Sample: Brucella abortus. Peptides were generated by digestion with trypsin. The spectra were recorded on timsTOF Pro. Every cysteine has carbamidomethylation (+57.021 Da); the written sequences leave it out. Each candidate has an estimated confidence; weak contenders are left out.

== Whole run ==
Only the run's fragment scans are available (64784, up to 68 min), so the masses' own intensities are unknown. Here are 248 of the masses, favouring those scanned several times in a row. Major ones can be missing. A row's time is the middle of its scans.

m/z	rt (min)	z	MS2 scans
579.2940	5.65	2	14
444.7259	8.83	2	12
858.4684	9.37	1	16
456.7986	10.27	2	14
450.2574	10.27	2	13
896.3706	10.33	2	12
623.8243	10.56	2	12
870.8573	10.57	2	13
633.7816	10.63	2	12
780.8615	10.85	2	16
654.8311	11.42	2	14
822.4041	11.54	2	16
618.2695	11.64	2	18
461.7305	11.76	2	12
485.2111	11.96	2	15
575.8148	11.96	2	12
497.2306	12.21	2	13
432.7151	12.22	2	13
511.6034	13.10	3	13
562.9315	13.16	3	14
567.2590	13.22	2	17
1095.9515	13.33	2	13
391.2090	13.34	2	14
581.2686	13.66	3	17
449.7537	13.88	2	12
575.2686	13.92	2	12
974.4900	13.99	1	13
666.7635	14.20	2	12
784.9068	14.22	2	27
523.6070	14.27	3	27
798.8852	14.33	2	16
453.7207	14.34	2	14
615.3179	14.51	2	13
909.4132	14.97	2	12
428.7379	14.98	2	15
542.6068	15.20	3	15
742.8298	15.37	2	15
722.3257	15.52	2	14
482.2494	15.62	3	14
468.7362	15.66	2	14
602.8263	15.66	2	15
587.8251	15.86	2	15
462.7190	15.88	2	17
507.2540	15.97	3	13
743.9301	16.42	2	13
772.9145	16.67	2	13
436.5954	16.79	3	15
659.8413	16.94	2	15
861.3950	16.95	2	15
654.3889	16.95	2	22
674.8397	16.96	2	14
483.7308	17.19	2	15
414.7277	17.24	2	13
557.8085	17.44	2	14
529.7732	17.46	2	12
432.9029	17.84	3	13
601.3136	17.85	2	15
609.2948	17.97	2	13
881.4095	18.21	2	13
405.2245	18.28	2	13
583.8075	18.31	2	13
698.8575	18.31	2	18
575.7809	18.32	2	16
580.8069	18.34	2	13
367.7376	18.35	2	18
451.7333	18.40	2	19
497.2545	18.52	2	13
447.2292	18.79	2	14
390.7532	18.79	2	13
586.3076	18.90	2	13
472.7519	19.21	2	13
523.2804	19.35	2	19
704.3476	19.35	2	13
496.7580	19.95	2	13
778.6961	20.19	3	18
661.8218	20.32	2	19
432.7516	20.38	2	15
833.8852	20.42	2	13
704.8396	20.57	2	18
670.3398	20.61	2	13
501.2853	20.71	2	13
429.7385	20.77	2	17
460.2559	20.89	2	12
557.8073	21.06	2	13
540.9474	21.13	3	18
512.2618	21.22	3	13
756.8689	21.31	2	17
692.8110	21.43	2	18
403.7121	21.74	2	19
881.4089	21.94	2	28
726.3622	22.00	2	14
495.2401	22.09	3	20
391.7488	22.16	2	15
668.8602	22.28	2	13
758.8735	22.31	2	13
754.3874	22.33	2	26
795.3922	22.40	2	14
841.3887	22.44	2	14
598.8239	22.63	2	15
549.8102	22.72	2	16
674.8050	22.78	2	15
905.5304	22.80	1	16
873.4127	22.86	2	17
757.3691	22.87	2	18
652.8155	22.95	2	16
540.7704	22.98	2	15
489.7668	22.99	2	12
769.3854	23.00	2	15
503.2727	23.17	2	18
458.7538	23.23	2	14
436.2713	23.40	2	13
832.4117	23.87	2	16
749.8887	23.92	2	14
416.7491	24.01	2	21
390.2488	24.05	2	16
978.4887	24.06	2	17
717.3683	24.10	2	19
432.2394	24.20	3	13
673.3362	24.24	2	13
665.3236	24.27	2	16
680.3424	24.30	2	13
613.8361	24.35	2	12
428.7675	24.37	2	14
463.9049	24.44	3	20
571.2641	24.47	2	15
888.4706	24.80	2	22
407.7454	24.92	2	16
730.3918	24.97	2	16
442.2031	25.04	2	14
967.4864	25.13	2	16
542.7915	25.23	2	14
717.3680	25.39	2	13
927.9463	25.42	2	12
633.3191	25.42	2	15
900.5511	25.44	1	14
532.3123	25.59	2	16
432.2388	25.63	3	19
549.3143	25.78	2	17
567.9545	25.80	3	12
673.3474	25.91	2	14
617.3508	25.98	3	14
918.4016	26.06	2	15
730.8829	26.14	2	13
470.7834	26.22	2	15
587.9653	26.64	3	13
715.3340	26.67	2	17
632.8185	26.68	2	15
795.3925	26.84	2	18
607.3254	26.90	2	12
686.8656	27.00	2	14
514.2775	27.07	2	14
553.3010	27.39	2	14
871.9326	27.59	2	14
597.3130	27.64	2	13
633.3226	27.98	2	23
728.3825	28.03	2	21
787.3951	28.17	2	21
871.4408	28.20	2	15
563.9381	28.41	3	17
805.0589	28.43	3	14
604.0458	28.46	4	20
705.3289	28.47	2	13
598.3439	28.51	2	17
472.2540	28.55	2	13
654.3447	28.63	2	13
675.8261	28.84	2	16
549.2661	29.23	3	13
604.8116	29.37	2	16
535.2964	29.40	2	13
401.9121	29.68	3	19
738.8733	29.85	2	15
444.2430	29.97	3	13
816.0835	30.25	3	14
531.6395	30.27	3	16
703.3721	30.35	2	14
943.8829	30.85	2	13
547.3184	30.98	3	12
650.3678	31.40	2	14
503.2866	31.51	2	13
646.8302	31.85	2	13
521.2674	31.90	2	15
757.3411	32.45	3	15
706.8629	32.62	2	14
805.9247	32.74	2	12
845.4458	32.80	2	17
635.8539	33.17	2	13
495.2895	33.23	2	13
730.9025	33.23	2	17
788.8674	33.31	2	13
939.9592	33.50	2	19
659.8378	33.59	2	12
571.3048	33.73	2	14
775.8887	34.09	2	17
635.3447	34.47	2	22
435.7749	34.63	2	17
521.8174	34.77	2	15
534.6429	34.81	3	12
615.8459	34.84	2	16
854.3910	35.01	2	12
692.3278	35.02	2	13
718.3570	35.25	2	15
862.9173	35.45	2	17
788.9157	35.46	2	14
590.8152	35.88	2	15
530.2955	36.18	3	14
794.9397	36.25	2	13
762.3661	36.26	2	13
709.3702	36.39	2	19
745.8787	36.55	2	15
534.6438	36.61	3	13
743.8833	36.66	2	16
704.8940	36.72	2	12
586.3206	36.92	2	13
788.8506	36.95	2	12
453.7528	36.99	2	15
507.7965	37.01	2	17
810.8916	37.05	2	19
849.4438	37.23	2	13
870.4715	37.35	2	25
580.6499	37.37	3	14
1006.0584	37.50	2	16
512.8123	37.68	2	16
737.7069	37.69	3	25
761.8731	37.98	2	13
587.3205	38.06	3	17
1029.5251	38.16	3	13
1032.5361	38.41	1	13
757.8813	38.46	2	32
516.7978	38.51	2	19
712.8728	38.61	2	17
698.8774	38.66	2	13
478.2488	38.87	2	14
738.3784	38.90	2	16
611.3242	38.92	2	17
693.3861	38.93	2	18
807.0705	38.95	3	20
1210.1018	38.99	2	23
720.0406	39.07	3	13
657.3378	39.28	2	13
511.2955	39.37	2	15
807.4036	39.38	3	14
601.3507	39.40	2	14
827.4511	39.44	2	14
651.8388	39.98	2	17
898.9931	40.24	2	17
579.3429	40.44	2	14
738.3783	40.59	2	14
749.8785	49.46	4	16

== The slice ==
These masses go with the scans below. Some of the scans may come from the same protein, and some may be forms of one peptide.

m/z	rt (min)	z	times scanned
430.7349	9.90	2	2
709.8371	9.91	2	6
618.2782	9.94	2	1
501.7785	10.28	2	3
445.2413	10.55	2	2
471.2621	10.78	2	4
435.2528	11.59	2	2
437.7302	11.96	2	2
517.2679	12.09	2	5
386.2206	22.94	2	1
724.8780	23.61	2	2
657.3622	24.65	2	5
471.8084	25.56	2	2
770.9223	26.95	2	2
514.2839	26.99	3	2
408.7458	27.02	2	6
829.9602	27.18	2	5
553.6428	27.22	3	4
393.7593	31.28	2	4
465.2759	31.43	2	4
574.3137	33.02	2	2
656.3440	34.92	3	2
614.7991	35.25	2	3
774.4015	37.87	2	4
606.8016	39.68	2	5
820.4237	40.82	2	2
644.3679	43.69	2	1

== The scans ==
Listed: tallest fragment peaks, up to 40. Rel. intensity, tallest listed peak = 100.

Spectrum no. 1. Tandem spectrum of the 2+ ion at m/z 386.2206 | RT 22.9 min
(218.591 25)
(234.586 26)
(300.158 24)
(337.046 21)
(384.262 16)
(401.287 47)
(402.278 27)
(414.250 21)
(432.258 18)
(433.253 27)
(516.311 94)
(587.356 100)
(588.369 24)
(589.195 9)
Peak identities: 401.287 [y3 +ILR], 516.311 [y4 +D], 587.356 [y5 +A], 384.262 [y3-NH3], 300.158 [int(ADI)]
Peptide call: SPADILR - very strong, 98%

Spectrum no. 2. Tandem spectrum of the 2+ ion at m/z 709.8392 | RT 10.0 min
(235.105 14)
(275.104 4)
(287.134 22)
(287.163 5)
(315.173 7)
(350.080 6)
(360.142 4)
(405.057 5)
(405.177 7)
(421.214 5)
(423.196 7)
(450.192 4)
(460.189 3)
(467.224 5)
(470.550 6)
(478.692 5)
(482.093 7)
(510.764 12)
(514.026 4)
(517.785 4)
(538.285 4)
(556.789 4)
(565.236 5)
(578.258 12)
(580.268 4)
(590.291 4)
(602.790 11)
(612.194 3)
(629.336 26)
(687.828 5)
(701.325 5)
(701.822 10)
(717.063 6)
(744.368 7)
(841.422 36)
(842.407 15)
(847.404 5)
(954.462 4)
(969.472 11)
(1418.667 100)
Peak identities: 629.336 [y6], 315.173 [y6^2], 744.368 [y7 +D], 841.422 [y8 +P], 421.214 [y8^2], 969.472 [y9 +Q], 287.134 [b3 +TNA], 450.192 [b4 +Y], 578.258 [b5 +Q], 701.325 [p-NH3^2], 1418.667 [p]
Peptide call: TNAYQPDGDGKPR - strong, 90%

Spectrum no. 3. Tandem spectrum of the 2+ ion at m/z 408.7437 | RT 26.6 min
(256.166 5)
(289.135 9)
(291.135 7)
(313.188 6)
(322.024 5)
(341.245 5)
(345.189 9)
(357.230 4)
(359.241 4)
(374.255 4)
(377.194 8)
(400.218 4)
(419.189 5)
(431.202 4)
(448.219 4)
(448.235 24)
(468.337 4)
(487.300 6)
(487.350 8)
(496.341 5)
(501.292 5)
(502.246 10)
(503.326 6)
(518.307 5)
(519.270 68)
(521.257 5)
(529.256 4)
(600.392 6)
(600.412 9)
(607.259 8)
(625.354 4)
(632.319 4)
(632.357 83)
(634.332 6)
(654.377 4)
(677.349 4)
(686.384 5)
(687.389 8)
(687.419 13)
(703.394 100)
Peak identities: 377.194 [y3 +AMR], 448.235 [y4 +A], 519.270 [y5 +A], 632.357 [y6 +L], 703.394 [y7 +A], 289.135 [y2-NH3], 502.246 [y5-NH3], 256.166 [int(ALA)]
Peptide call: IALAAAMR - very strong, 99%

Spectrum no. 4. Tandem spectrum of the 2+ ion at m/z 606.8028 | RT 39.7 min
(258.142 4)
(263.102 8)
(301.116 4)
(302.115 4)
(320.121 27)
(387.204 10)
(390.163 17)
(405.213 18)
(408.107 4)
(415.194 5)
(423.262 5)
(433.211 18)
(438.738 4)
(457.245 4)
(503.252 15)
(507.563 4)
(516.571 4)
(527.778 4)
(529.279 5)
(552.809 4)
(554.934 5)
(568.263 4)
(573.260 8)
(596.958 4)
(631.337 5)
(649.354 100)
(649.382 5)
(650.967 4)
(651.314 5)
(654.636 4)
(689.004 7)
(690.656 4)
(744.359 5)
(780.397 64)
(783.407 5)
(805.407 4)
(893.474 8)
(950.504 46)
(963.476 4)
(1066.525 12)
Peak identities: 423.262 [y3 +YLK], 649.354 [y5 +PE], 780.397 [y6 +M], 893.474 [y7 +L], 950.504 [y8 +G], 263.102 [b2 +FD], 320.121 [b3 +G], 433.211 [b4 +L], 631.337 [y5-H2O], 438.738 [y7-NH3^2], 302.115 [b3-H2O], 415.194 [b4-H2O], 405.213 [a4], 390.163 [int(PEY)], 503.252 [int(PEYL)]
Peptide call: FDGLMPEYLK - very strong, 99%

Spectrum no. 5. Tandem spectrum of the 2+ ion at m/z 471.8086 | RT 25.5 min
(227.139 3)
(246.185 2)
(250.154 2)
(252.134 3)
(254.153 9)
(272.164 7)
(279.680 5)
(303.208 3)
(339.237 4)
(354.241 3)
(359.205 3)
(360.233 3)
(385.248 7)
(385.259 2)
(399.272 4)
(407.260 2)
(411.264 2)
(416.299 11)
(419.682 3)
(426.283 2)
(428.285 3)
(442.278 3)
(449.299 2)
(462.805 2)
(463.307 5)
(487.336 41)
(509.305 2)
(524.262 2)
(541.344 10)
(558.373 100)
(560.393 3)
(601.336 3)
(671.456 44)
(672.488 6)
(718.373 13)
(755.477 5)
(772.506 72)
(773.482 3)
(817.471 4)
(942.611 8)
Peak identities: 416.299 [y3 +LKR], 487.336 [y4 +A], 558.373 [y5 +A], 671.456 [y6 +I], 772.506 [y7 +T], 272.164 [b3 +GIT], 385.248 [b4 +I], 399.272 [y3-NH3], 541.344 [y5-NH3], 755.477 [y7-NH3], 254.153 [b3-H2O], 509.305 [b6-H2O], 462.805 [p-H2O^2], 942.611 [p]
Peptide call: GITIAALKR - very strong, 99%

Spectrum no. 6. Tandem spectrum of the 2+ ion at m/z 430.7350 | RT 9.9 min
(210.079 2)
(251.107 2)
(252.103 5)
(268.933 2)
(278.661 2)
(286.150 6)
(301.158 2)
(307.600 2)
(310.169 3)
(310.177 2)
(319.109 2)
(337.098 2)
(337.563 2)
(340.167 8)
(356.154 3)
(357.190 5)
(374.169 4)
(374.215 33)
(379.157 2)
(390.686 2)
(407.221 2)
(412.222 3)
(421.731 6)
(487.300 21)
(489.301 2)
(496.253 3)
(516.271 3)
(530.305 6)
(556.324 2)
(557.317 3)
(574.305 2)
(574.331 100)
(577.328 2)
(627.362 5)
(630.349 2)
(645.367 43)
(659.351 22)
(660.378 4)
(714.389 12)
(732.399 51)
Peak identities: 374.215 [y3 +AQR], 487.300 [y4 +L], 574.331 [y5 +S], 645.367 [y6 +A], 732.399 [y7 +S], 374.169 [b5], 286.150 [y2-NH3], 357.190 [y3-NH3], 556.324 [y5-H2O], 278.661 [y5-H2O^2], 627.362 [y6-H2O], 714.389 [y7-H2O], 356.154 [b5-H2O], 421.731 [p-H2O^2]
Peptide call: GASASLAQR - very strong, 99%

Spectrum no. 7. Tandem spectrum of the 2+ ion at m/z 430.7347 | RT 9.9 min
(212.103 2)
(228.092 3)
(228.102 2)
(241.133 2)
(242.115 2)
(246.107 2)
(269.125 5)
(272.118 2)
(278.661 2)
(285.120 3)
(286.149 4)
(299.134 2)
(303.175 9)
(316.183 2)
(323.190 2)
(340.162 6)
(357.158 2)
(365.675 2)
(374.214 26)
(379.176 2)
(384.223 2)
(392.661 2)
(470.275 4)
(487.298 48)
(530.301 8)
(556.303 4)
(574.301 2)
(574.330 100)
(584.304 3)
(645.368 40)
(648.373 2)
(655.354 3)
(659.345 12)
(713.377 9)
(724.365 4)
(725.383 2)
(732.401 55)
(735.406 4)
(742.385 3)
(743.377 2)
The same precursor as scan 6 and at about the same time. Recurring here: scan 6's y3, y4, y5, y6 and y7.
Peak identities: 303.175 [y2 +QR], 374.214 [y3 +A], 487.298 [y4 +L], 574.330 [y5 +S], 645.368 [y6 +A], 323.190 [y6^2], 732.401 [y7 +S], 286.149 [y2-NH3], 470.275 [y4-NH3], 278.661 [y5-H2O^2], 269.125 [b4-H2O], 246.107 [int(SAS)]
Peptide call: GASASLAQR - very strong, 99%

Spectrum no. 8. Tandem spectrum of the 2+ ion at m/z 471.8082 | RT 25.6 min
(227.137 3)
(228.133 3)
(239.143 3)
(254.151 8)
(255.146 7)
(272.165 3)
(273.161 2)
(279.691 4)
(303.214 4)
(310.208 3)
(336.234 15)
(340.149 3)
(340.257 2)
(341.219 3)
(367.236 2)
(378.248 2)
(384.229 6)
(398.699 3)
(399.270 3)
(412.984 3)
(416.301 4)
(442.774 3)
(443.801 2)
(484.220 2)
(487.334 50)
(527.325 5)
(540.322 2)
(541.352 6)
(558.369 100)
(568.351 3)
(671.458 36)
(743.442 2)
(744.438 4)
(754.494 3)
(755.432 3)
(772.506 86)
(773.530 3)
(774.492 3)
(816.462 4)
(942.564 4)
The same precursor as scan 5 and at about the same time. Recurring here: that scan's b3, y3, y4, y5, y6 and y7.
Peak identities: 303.214 [y2 +KR], 416.301 [y3 +L], 487.334 [y4 +A], 558.369 [y5 +A], 279.691 [y5^2], 671.458 [y6 +I], 336.234 [y6^2], 772.506 [y7 +T], 272.165 [b3 +GIT], 527.325 [b6 +IAA], 399.270 [y3-NH3], 541.352 [y5-NH3], 754.494 [y7-H2O], 378.248 [y7-NH3^2], 254.151 [b3-H2O], 367.236 [b4-H2O]
Peptide call: GITIAALKR - very strong, 99%

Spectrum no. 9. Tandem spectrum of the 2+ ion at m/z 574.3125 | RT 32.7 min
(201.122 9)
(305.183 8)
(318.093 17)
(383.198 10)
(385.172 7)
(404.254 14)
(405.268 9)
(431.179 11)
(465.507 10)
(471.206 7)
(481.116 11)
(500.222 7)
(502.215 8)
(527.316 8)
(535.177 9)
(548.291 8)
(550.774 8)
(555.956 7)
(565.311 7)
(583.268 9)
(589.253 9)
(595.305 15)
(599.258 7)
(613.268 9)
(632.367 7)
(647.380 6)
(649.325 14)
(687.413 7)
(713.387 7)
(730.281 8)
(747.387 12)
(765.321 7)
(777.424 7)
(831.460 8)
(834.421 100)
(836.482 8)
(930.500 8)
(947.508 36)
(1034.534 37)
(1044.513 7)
Peak identities: 305.183 [y3 +ASK], 404.254 [y4 +V], 632.367 [y6 +DL], 747.387 [y7 +D], 834.421 [y8 +S], 947.508 [y9 +L], 1034.534 [y10 +S], 201.122 [b2 +LS], 565.311 [p-H2O^2], 318.093 [int(SDD)], 431.179 [int(LSDD)]
Peptide call: LSLSDDLVASK - very strong, 99%

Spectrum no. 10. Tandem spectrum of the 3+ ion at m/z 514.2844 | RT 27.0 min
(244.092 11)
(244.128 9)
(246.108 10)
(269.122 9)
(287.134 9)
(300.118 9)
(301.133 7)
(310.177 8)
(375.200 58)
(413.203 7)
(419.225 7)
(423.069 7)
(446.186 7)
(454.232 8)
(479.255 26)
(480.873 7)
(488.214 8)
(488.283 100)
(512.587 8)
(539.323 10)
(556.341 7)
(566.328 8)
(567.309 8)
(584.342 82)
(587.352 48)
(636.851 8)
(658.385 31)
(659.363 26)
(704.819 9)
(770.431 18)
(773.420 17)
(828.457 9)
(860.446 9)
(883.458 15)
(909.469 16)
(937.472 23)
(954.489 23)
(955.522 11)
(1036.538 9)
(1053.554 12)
Peak identities: 375.200 [y3 +AER], 488.283 [y4 +L], 587.352 [y5 +V], 658.385 [y6 +A], 773.420 [y7 +D], 860.446 [y8 +S], 479.255 [y9^2 +P], 584.342 [b5], 883.458 [b8 +PSD], 954.489 [b9 +A], 1053.554 [b10 +V], 287.134 [y2-NH3], 454.232 [b4-NH3], 566.328 [b5-H2O], 567.309 [b5-NH3], 937.472 [b9-NH3], 1036.538 [b10-NH3], 244.092 [int(EN)], 300.118 [int(PSD)], 413.203 [int(LPSD)]
Peptide call: KVENLPSDAVLAER - very strong, 99%

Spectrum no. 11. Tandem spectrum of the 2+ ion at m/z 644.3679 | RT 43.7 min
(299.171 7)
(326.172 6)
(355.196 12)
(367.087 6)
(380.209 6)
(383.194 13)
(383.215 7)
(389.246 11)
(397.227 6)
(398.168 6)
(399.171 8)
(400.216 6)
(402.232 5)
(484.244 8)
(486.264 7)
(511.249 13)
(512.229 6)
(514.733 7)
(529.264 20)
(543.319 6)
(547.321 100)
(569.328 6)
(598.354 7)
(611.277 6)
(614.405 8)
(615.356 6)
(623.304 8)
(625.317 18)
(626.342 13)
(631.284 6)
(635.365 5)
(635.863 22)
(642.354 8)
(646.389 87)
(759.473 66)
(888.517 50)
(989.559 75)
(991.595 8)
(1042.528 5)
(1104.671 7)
Peak identities: 389.246 [y3 +ITR], 547.321 [y5 +GT], 646.389 [y6 +V], 759.473 [y7 +L], 888.517 [y8 +E], 989.559 [y9 +T], 299.171 [b3 +ANL], 400.216 [b4 +T], 529.264 [b5 +E], 642.354 [b6 +L], 543.319 [y10-NH3^2], 383.194 [b4-NH3], 511.249 [b5-H2O], 512.229 [b5-NH3], 625.317 [b6-NH3], 635.365 [p-H2O^2], 635.863 [p-NH3^2]
Peptide call: ANLTELVGTITR - very strong, 99%

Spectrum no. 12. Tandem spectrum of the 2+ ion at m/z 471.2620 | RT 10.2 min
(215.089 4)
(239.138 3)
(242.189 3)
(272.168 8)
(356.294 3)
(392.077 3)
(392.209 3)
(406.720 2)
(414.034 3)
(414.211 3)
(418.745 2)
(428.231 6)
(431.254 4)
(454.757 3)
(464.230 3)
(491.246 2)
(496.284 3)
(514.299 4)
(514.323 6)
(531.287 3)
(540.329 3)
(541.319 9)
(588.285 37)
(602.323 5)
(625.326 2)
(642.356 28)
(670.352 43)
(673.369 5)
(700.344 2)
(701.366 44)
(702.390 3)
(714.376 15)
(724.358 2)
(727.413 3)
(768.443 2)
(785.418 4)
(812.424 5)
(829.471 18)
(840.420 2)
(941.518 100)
Peak identities: 272.168 [y2 +PR], 514.299 [y4 +LE], 714.376 [y6 +AE], 428.231 [b4], 541.319 [b5 +L], 670.352 [b6 +E], 496.284 [y4-H2O], 625.326 [y5-H2O], 642.356 [a6], 941.518 [p]
Peptide call: ARAELEPR - strong, 95%

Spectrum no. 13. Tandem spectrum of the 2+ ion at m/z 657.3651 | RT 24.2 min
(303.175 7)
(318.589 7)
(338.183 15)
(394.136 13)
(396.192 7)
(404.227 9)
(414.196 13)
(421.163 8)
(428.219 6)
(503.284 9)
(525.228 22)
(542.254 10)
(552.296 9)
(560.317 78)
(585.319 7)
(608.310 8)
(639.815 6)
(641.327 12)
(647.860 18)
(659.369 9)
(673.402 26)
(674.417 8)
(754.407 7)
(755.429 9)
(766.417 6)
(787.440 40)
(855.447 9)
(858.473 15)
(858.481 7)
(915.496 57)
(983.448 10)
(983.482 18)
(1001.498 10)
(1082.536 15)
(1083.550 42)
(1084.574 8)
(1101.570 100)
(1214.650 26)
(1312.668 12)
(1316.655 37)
Peak identities: 303.175 [y2 +QR], 404.227 [y3 +T], 560.317 [y5 +GV], 673.402 [y6 +L], 787.440 [y7 +N], 858.481 [y8 +A], 915.496 [y9 +G], 1101.570 [y11 +GE], 1214.650 [y12 +I], 641.327 [b7], 754.407 [b8 +L], 1083.550 [y11-H2O]
Peptide call: VIGEGANLGVTQR - very strong, 99%

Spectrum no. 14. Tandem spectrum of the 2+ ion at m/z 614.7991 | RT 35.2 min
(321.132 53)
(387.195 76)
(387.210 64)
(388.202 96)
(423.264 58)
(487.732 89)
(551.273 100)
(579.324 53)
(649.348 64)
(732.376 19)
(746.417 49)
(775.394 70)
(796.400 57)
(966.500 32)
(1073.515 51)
Against scan 4, this peptide measures about 15.99 Da heavier. Shared peaks include scan 4's y3 and y5. Shifted by that mass: that scan's y6 to 796.400, y8 to 966.500.
Peak identities: 423.264 [y3 +YLK], 649.348 [y5 +PE], 796.400 [y6 +M[+15.9949]], 966.500 [y8 +GL]
Peptide call: FDGLM[+15.9949]PEYLK - strong, 90%

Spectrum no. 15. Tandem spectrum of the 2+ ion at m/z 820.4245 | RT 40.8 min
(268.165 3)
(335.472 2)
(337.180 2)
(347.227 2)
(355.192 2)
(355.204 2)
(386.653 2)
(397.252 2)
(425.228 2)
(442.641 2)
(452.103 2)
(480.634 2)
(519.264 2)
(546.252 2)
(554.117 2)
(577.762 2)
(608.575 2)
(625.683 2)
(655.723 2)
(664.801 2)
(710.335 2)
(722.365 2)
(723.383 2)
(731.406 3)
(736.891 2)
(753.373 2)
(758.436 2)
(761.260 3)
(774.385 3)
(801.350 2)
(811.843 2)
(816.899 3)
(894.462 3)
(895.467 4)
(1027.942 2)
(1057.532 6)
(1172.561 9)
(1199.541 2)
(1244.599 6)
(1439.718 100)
Peak identities: 731.406 [y7], 894.462 [y8 +Y], 1057.532 [y9 +Y], 1172.561 [y10 +D], 1439.718 [y13 +PVA], 268.165 [int(PVA)]
Peptide call: SIPVADYYDGLALSR - strong, 90%

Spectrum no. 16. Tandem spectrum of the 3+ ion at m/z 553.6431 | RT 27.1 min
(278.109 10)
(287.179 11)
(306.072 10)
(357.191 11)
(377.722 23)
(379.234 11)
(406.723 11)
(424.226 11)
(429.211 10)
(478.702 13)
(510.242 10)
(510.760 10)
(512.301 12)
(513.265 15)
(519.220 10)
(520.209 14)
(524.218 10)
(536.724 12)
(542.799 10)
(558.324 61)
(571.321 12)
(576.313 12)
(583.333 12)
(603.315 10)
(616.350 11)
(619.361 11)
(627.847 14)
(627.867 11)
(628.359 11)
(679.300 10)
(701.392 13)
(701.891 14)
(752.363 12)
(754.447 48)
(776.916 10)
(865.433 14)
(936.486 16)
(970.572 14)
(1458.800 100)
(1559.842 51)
Peak identities: 558.324 [y5], 754.447 [y7 +PV], 377.722 [y7^2], 542.799 [y10^2 +DSK], 571.321 [y11^2 +G], 627.847 [y12^2 +L], 701.392 [y13^2 +F], 1458.800 [y14 +G], 1559.842 [y15 +T], 701.891 [y13^2+i]
Peptide call: VTGFLGDSKPVPVSQK - very strong, 99%

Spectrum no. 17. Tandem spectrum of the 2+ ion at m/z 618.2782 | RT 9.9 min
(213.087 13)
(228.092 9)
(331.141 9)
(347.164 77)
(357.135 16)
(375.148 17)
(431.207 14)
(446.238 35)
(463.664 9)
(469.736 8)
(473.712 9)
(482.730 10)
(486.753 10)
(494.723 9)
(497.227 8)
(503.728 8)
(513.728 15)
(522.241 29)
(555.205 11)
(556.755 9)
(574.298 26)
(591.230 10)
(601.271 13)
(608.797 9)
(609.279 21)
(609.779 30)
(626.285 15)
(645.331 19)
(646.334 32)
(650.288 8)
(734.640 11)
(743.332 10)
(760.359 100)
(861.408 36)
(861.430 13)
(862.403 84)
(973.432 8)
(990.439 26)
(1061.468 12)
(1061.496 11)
Peak identities: 347.164 [y3 +GDR], 446.238 [y4 +V], 574.298 [y5 +Q], 645.331 [y6 +A], 760.359 [y7 +D], 861.408 [y8 +T], 431.207 [y8^2], 990.439 [y9 +E], 1061.496 [y10 +A], 375.148 [b4], 591.230 [b6 +TD], 743.332 [y7-NH3], 973.432 [y9-NH3], 522.241 [y10-H2O^2], 357.135 [b4-H2O], 609.279 [p-H2O^2], 609.779 [p-H2O^2+i]
Peptide call: SSAETDAQVGDR - very strong, 99%

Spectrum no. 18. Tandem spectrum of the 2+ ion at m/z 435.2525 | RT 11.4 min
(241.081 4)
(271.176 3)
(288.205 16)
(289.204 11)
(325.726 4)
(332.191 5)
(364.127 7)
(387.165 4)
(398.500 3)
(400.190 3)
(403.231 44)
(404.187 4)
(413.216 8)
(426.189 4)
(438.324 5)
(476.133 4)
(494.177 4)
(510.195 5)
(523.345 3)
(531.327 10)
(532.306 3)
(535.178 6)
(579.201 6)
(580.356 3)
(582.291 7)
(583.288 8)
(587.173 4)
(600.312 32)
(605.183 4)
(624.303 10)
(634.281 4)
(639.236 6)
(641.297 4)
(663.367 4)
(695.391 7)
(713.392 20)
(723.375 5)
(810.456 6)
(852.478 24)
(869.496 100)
Peak identities: 404.187 [y4], 600.312 [y6 +PV], 713.392 [y7 +L], 523.345 [b5], 580.356 [b6 +G], 695.391 [b7 +D], 387.165 [y4-NH3], 582.291 [y6-H2O], 583.288 [y6-NH3], 869.496 [p]
Peptide call: RLPVGGDR - very strong, 99%
Probable second peptide in the scan: NHEEEMKDLR, charge 3, m/z 434.20; its peaks: 288.205 [y2], 403.231 [y3], 510.195 [b4], 531.327 [y4], 639.236 [b5]

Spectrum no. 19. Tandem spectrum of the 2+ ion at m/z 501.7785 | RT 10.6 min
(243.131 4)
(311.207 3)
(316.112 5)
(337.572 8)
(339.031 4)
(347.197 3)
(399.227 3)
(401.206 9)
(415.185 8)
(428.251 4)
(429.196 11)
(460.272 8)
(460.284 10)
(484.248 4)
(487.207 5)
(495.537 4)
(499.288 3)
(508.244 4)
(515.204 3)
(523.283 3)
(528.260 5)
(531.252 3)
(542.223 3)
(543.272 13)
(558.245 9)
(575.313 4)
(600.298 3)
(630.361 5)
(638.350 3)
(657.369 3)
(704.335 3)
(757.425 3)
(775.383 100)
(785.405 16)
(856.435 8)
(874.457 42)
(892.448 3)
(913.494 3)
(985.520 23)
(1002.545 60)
Peak identities: 347.197 [y3 +EAK], 460.272 [y4 +I], 575.313 [y5 +D], 704.335 [y6 +E], 775.383 [y7 +A], 874.457 [y8 +V], 428.251 [b4], 543.272 [b5 +D], 785.405 [b7 +IE], 856.435 [b8 +A], 638.350 [b6-H2O], 1002.545 [p], 316.112 [int(AED)], 415.185 [int(VAED)], 429.196 [int(AEDI)], 487.207 [int(EDIE)]
Peptide call: KVAEDIEAK - very strong, 99%

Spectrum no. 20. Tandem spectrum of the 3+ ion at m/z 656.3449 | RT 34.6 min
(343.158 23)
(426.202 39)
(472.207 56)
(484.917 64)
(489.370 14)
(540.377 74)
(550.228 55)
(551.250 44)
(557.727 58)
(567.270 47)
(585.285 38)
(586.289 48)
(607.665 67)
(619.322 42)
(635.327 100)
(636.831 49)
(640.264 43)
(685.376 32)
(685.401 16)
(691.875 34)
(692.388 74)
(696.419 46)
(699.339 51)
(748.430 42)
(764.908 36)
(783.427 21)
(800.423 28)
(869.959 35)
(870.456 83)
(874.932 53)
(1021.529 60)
Peak identities: 685.401 [y6], 800.423 [y7 +D], 635.327 [y11^2], 691.875 [y12^2 +L], 869.959 [y15^2 +DQI], 472.207 [b4], 585.285 [b5 +I], 567.270 [b5-H2O], 1021.529 [b9-H2O]
Peptide call: EVDQILNQVQDGVERPK - strong, 90%

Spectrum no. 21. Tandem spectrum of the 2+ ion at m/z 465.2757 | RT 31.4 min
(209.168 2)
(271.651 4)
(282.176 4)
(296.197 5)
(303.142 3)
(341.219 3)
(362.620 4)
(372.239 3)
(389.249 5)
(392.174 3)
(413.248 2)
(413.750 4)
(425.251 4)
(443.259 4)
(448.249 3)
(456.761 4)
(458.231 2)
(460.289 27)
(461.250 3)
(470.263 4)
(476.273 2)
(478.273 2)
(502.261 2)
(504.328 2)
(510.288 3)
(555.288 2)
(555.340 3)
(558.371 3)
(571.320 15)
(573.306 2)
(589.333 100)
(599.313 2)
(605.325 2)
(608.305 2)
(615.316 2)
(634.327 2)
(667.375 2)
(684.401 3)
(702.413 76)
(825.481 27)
Peak identities: 389.249 [y3 +TLR], 460.289 [y4 +A], 589.333 [y5 +E], 702.413 [y6 +I], 341.219 [b3 +NLI], 470.263 [b4 +E], 443.259 [y4-NH3], 571.320 [y5-H2O], 684.401 [y6-H2O], 456.761 [p-NH3^2]
Peptide call: NLIEATLR - very strong, 99%

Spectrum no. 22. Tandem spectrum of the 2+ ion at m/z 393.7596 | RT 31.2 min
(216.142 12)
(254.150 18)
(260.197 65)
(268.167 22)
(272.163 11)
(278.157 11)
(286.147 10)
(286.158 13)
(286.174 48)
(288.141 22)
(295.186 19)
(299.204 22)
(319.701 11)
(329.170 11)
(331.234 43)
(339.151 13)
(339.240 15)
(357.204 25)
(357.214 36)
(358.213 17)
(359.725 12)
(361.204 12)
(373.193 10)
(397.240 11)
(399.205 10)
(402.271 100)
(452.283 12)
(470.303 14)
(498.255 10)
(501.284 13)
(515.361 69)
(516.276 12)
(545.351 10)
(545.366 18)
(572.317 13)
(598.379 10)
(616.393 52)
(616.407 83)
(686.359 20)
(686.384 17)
Against scan 8, the neutral mass is about 156.10 Da lighter. Shared peaks include that scan's b3. Moved by the same mass: that scan's y3 to 260.197 (y2 here), y4 to 331.234 (y3 here), y5 to 402.271 (y4 here), y6 to 515.361 (y5 here), y7 to 616.407 (y6 here).
Peak identities: 260.197 [y2 +LK], 331.234 [y3 +A], 402.271 [y4 +A], 515.361 [y5 +I], 616.407 [y6 +T], 272.163 [b3 +GIT], 254.150 [b3-H2O], 357.214 [int(TIAA)]
Peptide call: GITIAALK - very strong, 99%

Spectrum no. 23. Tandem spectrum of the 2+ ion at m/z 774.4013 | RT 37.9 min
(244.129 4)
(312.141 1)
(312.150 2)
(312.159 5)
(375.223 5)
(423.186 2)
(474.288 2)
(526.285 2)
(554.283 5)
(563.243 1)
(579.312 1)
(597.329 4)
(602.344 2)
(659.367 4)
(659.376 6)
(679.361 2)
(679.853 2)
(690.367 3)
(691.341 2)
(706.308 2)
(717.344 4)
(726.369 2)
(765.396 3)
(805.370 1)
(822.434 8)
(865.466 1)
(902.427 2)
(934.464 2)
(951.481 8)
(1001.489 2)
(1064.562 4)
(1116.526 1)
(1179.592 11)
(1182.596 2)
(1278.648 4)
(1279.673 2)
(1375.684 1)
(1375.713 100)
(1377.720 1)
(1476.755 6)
Peak identities: 375.223 [y3 +DKL], 474.288 [y4 +V], 602.344 [y5 +Q], 659.376 [y6 +G], 822.434 [y7 +Y], 951.481 [y8 +E], 1064.562 [y9 +L], 1179.592 [y10 +D], 1278.648 [y11 +V], 1375.713 [y12 +P], 1476.755 [y13 +T], 597.329 [b6], 726.369 [b7 +E], 934.464 [y8-NH3], 679.361 [y12-H2O^2], 679.853 [y12-NH3^2], 579.312 [b6-H2O], 765.396 [p-H2O^2], 244.129 [int(DK)], 554.283 [int(PVDLE)], 717.344 [int(PVDLEY)]
Peptide call: ATPVDLEYGQVDKL - very strong, 99%

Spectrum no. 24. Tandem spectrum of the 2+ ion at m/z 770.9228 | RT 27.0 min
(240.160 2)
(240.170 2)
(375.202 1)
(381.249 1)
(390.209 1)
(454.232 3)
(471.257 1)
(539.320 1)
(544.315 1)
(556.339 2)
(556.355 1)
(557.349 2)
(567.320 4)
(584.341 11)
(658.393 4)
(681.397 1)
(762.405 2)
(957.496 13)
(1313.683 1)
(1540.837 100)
The same neutral mass as scan 10, in a different charge state and at about the same time. The peaks in common include that scan's b5, y3 and y6.
Peak identities: 375.202 [y3 +AER], 658.393 [y6 +AVL], 957.496 [y9 +PSD], 1313.683 [y12 +ENL], 471.257 [b4], 584.341 [b5 +L], 681.397 [b6 +P], 454.232 [b4-NH3], 567.320 [b5-NH3], 762.405 [p-NH3^2], 1540.837 [p]
Peptide call: KVENLPSDAVLAER - strong, 90%

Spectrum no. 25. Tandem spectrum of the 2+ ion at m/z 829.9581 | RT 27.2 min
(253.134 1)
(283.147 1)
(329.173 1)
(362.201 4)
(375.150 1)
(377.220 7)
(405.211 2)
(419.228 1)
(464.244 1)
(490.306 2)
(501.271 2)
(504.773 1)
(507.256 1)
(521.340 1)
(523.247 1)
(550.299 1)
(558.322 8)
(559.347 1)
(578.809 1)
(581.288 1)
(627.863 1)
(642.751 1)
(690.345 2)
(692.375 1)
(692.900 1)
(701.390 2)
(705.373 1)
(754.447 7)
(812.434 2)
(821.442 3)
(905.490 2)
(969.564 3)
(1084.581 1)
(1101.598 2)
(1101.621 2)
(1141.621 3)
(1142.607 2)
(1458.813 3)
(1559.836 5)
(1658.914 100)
The same neutral mass as scan 16, in a different charge state and at about the same time. Recurring here: scan 16's y5, y7, y13^2, y14 and y15.
Peak identities: 362.201 [y3 +SQK], 558.322 [y5 +PV], 754.447 [y7 +PV], 969.564 [y9 +SK], 1084.581 [y10 +D], 1141.621 [y11 +G], 627.863 [y12^2 +L], 701.390 [y13^2 +F], 1458.813 [y14 +G], 1559.836 [y15 +T], 405.211 [b4], 690.345 [b7 +LGD], 905.490 [b9 +SK], 1101.598 [b11 +PV], 692.375 [y13-H2O^2], 377.220 [a4], 821.442 [p-NH3^2], 1658.914 [p], 419.228 [int(TGFL)]
Peptide call: VTGFLGDSKPVPVSQK - very strong, 99%

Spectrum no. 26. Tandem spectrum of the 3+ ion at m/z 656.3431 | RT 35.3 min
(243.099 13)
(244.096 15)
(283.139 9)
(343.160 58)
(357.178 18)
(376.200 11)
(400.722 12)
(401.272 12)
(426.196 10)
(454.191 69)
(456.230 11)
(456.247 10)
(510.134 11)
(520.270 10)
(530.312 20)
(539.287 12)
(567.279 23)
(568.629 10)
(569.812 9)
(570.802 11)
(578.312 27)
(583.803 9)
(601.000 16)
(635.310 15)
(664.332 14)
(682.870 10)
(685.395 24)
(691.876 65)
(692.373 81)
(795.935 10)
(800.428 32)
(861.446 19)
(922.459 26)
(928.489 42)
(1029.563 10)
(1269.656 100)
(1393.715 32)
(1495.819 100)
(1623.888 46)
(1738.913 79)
Same precursor as scan 20. The peaks in common include scan 20's y6, y7 and y12^2.
Peak identities: 685.395 [y6], 800.428 [y7 +D], 400.722 [y7^2], 928.489 [y8 +Q], 578.312 [y10^2 +QV], 1269.656 [y11 +N], 691.876 [y12^2 +L], 1495.819 [y13 +I], 1623.888 [y14 +Q], 1738.913 [y15 +D], 456.230 [y8-NH3^2], 682.870 [y12-H2O^2], 861.446 [y15-NH3^2], 454.191 [b4-H2O], 567.279 [b5-H2O], 922.459 [b8-H2O], 343.160 [int(VDQ)], 357.178 [int(DQI)], 456.247 [int(VDQI)], 692.373 [y12^2+i]
Peptide call: EVDQILNQVQDGVERPK - very strong, 99%

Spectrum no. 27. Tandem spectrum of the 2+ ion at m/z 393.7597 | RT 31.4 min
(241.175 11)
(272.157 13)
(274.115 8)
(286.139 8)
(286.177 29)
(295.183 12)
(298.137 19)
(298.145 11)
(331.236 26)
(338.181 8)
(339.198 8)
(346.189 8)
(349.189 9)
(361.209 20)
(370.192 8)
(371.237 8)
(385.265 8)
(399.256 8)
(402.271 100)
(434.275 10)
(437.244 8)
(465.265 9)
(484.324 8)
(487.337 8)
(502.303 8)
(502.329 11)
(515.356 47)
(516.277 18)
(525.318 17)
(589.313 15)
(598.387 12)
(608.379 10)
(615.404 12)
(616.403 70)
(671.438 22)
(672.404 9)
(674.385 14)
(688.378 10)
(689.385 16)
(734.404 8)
Same precursor as scan 22 and at about the same time. Recurring here: that scan's b3, y3, y4, y5 and y6.
Peak identities: 331.236 [y3 +ALK], 402.271 [y4 +A], 515.356 [y5 +I], 616.403 [y6 +T], 272.157 [b3 +GIT], 598.387 [y6-H2O], 286.177 [int(TIA)]
Peptide call: GITIAALK - very strong, 98%

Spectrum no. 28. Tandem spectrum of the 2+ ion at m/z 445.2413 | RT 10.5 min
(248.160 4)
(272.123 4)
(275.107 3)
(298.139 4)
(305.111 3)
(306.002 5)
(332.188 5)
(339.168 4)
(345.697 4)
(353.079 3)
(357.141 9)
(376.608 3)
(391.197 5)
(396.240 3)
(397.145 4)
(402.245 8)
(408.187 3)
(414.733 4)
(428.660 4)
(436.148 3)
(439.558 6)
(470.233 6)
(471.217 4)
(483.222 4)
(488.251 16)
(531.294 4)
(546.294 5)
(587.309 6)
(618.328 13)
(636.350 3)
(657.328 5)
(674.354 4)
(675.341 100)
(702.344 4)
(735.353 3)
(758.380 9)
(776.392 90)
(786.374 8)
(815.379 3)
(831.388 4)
Peak identities: 402.245 [y4], 531.294 [y5 +E], 618.328 [y6 +S], 675.341 [y7 +G], 776.392 [y8 +T], 587.309 [b6], 657.328 [y7-H2O], 758.380 [y8-H2O], 470.233 [b5-H2O]
Peptide call: ITGSEVGAR - very strong, 99%

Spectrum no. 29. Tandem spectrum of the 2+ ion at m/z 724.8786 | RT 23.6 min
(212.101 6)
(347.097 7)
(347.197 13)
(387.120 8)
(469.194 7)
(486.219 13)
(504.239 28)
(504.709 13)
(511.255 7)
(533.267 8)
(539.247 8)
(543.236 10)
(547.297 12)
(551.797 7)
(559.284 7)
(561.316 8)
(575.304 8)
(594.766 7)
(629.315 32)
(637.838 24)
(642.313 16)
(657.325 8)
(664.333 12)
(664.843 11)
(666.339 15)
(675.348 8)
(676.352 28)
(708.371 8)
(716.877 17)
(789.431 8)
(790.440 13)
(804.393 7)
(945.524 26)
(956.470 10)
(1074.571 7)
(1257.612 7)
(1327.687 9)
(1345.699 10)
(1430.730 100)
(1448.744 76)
Peak identities: no assignments
Peptide call: none found

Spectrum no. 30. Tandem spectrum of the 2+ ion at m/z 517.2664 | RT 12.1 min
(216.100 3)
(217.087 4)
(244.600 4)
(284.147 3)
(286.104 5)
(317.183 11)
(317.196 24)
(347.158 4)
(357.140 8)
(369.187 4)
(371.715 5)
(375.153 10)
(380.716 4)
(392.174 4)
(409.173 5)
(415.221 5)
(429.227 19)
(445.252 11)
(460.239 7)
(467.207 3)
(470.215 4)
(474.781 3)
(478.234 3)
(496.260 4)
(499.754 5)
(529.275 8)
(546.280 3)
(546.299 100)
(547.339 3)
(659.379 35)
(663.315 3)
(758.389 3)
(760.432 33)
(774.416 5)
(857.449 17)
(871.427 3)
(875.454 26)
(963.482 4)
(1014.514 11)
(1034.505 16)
Peak identities: 317.196 [y3 +AAR], 445.252 [y4 +Q], 546.299 [y5 +T], 659.379 [y6 +I], 760.432 [y7 +T], 380.716 [y7^2], 875.454 [y8 +D], 375.153 [b4], 529.275 [y5-NH3], 371.715 [y7-H2O^2], 857.449 [y8-H2O], 429.227 [y8-H2O^2], 357.140 [b4-H2O], 347.158 [a4]
Peptide call: ASDTITQAAR - very strong, 99%

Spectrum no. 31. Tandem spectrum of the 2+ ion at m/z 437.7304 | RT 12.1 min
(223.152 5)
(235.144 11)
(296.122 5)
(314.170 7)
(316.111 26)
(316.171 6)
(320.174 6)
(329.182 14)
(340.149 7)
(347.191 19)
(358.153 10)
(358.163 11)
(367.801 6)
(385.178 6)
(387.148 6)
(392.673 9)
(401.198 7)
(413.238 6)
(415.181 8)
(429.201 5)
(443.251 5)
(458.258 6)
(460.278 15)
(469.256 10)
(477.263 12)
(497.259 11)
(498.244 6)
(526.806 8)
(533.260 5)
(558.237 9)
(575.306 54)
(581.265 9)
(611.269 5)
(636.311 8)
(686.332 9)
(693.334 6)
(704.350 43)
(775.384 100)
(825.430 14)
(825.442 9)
Against scan 19, this peptide measures about 128.10 Da lighter. The peaks in common include that scan's y3, y4, y5, y6 and y7. Shifted by that mass: that scan's b5 to 415.181 (b4 here).
Peak identities: 347.191 [y3 +EAK], 460.278 [y4 +I], 575.306 [y5 +D], 704.350 [y6 +E], 775.384 [y7 +A], 415.181 [b4], 329.182 [y3-H2O], 443.251 [y4-NH3], 686.332 [y6-H2O], 314.170 [int(IEA)], 340.149 [int(EDI-H2O)], 358.163 [int(EDI)], 429.201 [int(AEDI)]
Peptide call: VAEDIEAK - very strong, 99%

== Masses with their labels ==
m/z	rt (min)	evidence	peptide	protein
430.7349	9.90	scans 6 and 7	GASASLAQR	Uncharacterized protein (Q57B70)
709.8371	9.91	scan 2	TNAYQPDGDGKPR	Uncharacterized protein (Q57B70)
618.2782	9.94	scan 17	SSAETDAQVGDR	Uncharacterized protein (Q57B70)
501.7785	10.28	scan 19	KVAEDIEAK	nusG
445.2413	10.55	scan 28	ITGSEVGAR	Uncharacterized protein (Q57B70)
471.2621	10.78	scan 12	ARAELEPR	Uncharacterized protein (Q57B70)
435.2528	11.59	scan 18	RLPVGGDR	Uncharacterized protein (Q57B70)
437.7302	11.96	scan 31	VAEDIEAK	nusG
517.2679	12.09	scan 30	ASDTITQAAR	Uncharacterized protein (Q57B70)
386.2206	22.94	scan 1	SPADILR	Uncharacterized protein (Q57B70)
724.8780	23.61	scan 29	unknown	-
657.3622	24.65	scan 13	VIGEGANLGVTQR	Uncharacterized protein (Q57B70)
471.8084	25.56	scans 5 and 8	GITIAALKR	Uncharacterized protein (Q57B70)
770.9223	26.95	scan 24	KVENLPSDAVLAER	Uncharacterized protein (Q57B70)
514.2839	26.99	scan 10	KVENLPSDAVLAER	Uncharacterized protein (Q57B70)
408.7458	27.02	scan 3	IALAAAMR	Uncharacterized protein (Q57B70)
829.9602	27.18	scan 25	VTGFLGDSKPVPVSQK	nusG
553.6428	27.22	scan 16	VTGFLGDSKPVPVSQK	nusG
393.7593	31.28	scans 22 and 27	GITIAALK	Uncharacterized protein (Q57B70)
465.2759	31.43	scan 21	NLIEATLR	Uncharacterized protein (Q57B70)
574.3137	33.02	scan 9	LSLSDDLVASK	Uncharacterized protein (Q57B70)
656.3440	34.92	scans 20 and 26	EVDQILNQVQDGVERPK	nusG
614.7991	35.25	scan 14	FDGLM[+15.9949]PEYLK	Uncharacterized protein (Q57B70)
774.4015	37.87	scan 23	ATPVDLEYGQVDKL	nusG
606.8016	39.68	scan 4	FDGLMPEYLK	Uncharacterized protein (Q57B70)
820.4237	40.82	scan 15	SIPVADYYDGLALSR	Uncharacterized protein (Q57B70)
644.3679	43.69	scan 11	ANLTELVGTITR	Uncharacterized protein (Q57B70)

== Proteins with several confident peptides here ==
- Scans 1, 2, 3, 4, 5, 6, 7, 8, 9, 10, 11, 12, 13, 14, 15, 17, 18, 21, 22, 24, 27, 28 and 30: 18 peptides of Uncharacterized protein (BruAb1_1798, Q57B70). These scans cover residues 744-764, 850-857, 1100-1111, 1118-1139, 1173-1180, 1245-1258, 1279-1289, 1353-1359, 1415-1444, 1458-1466 and 1515-1548 of its 1600 residues.
- Scans 16, 19, 20, 23, 25, 26 and 31: 5 peptides of Transcription termination/antitermination protein NusG (nusG, Q57CP3). These scans cover residues 17-25, 85-117 and 162-175 of its 175 residues.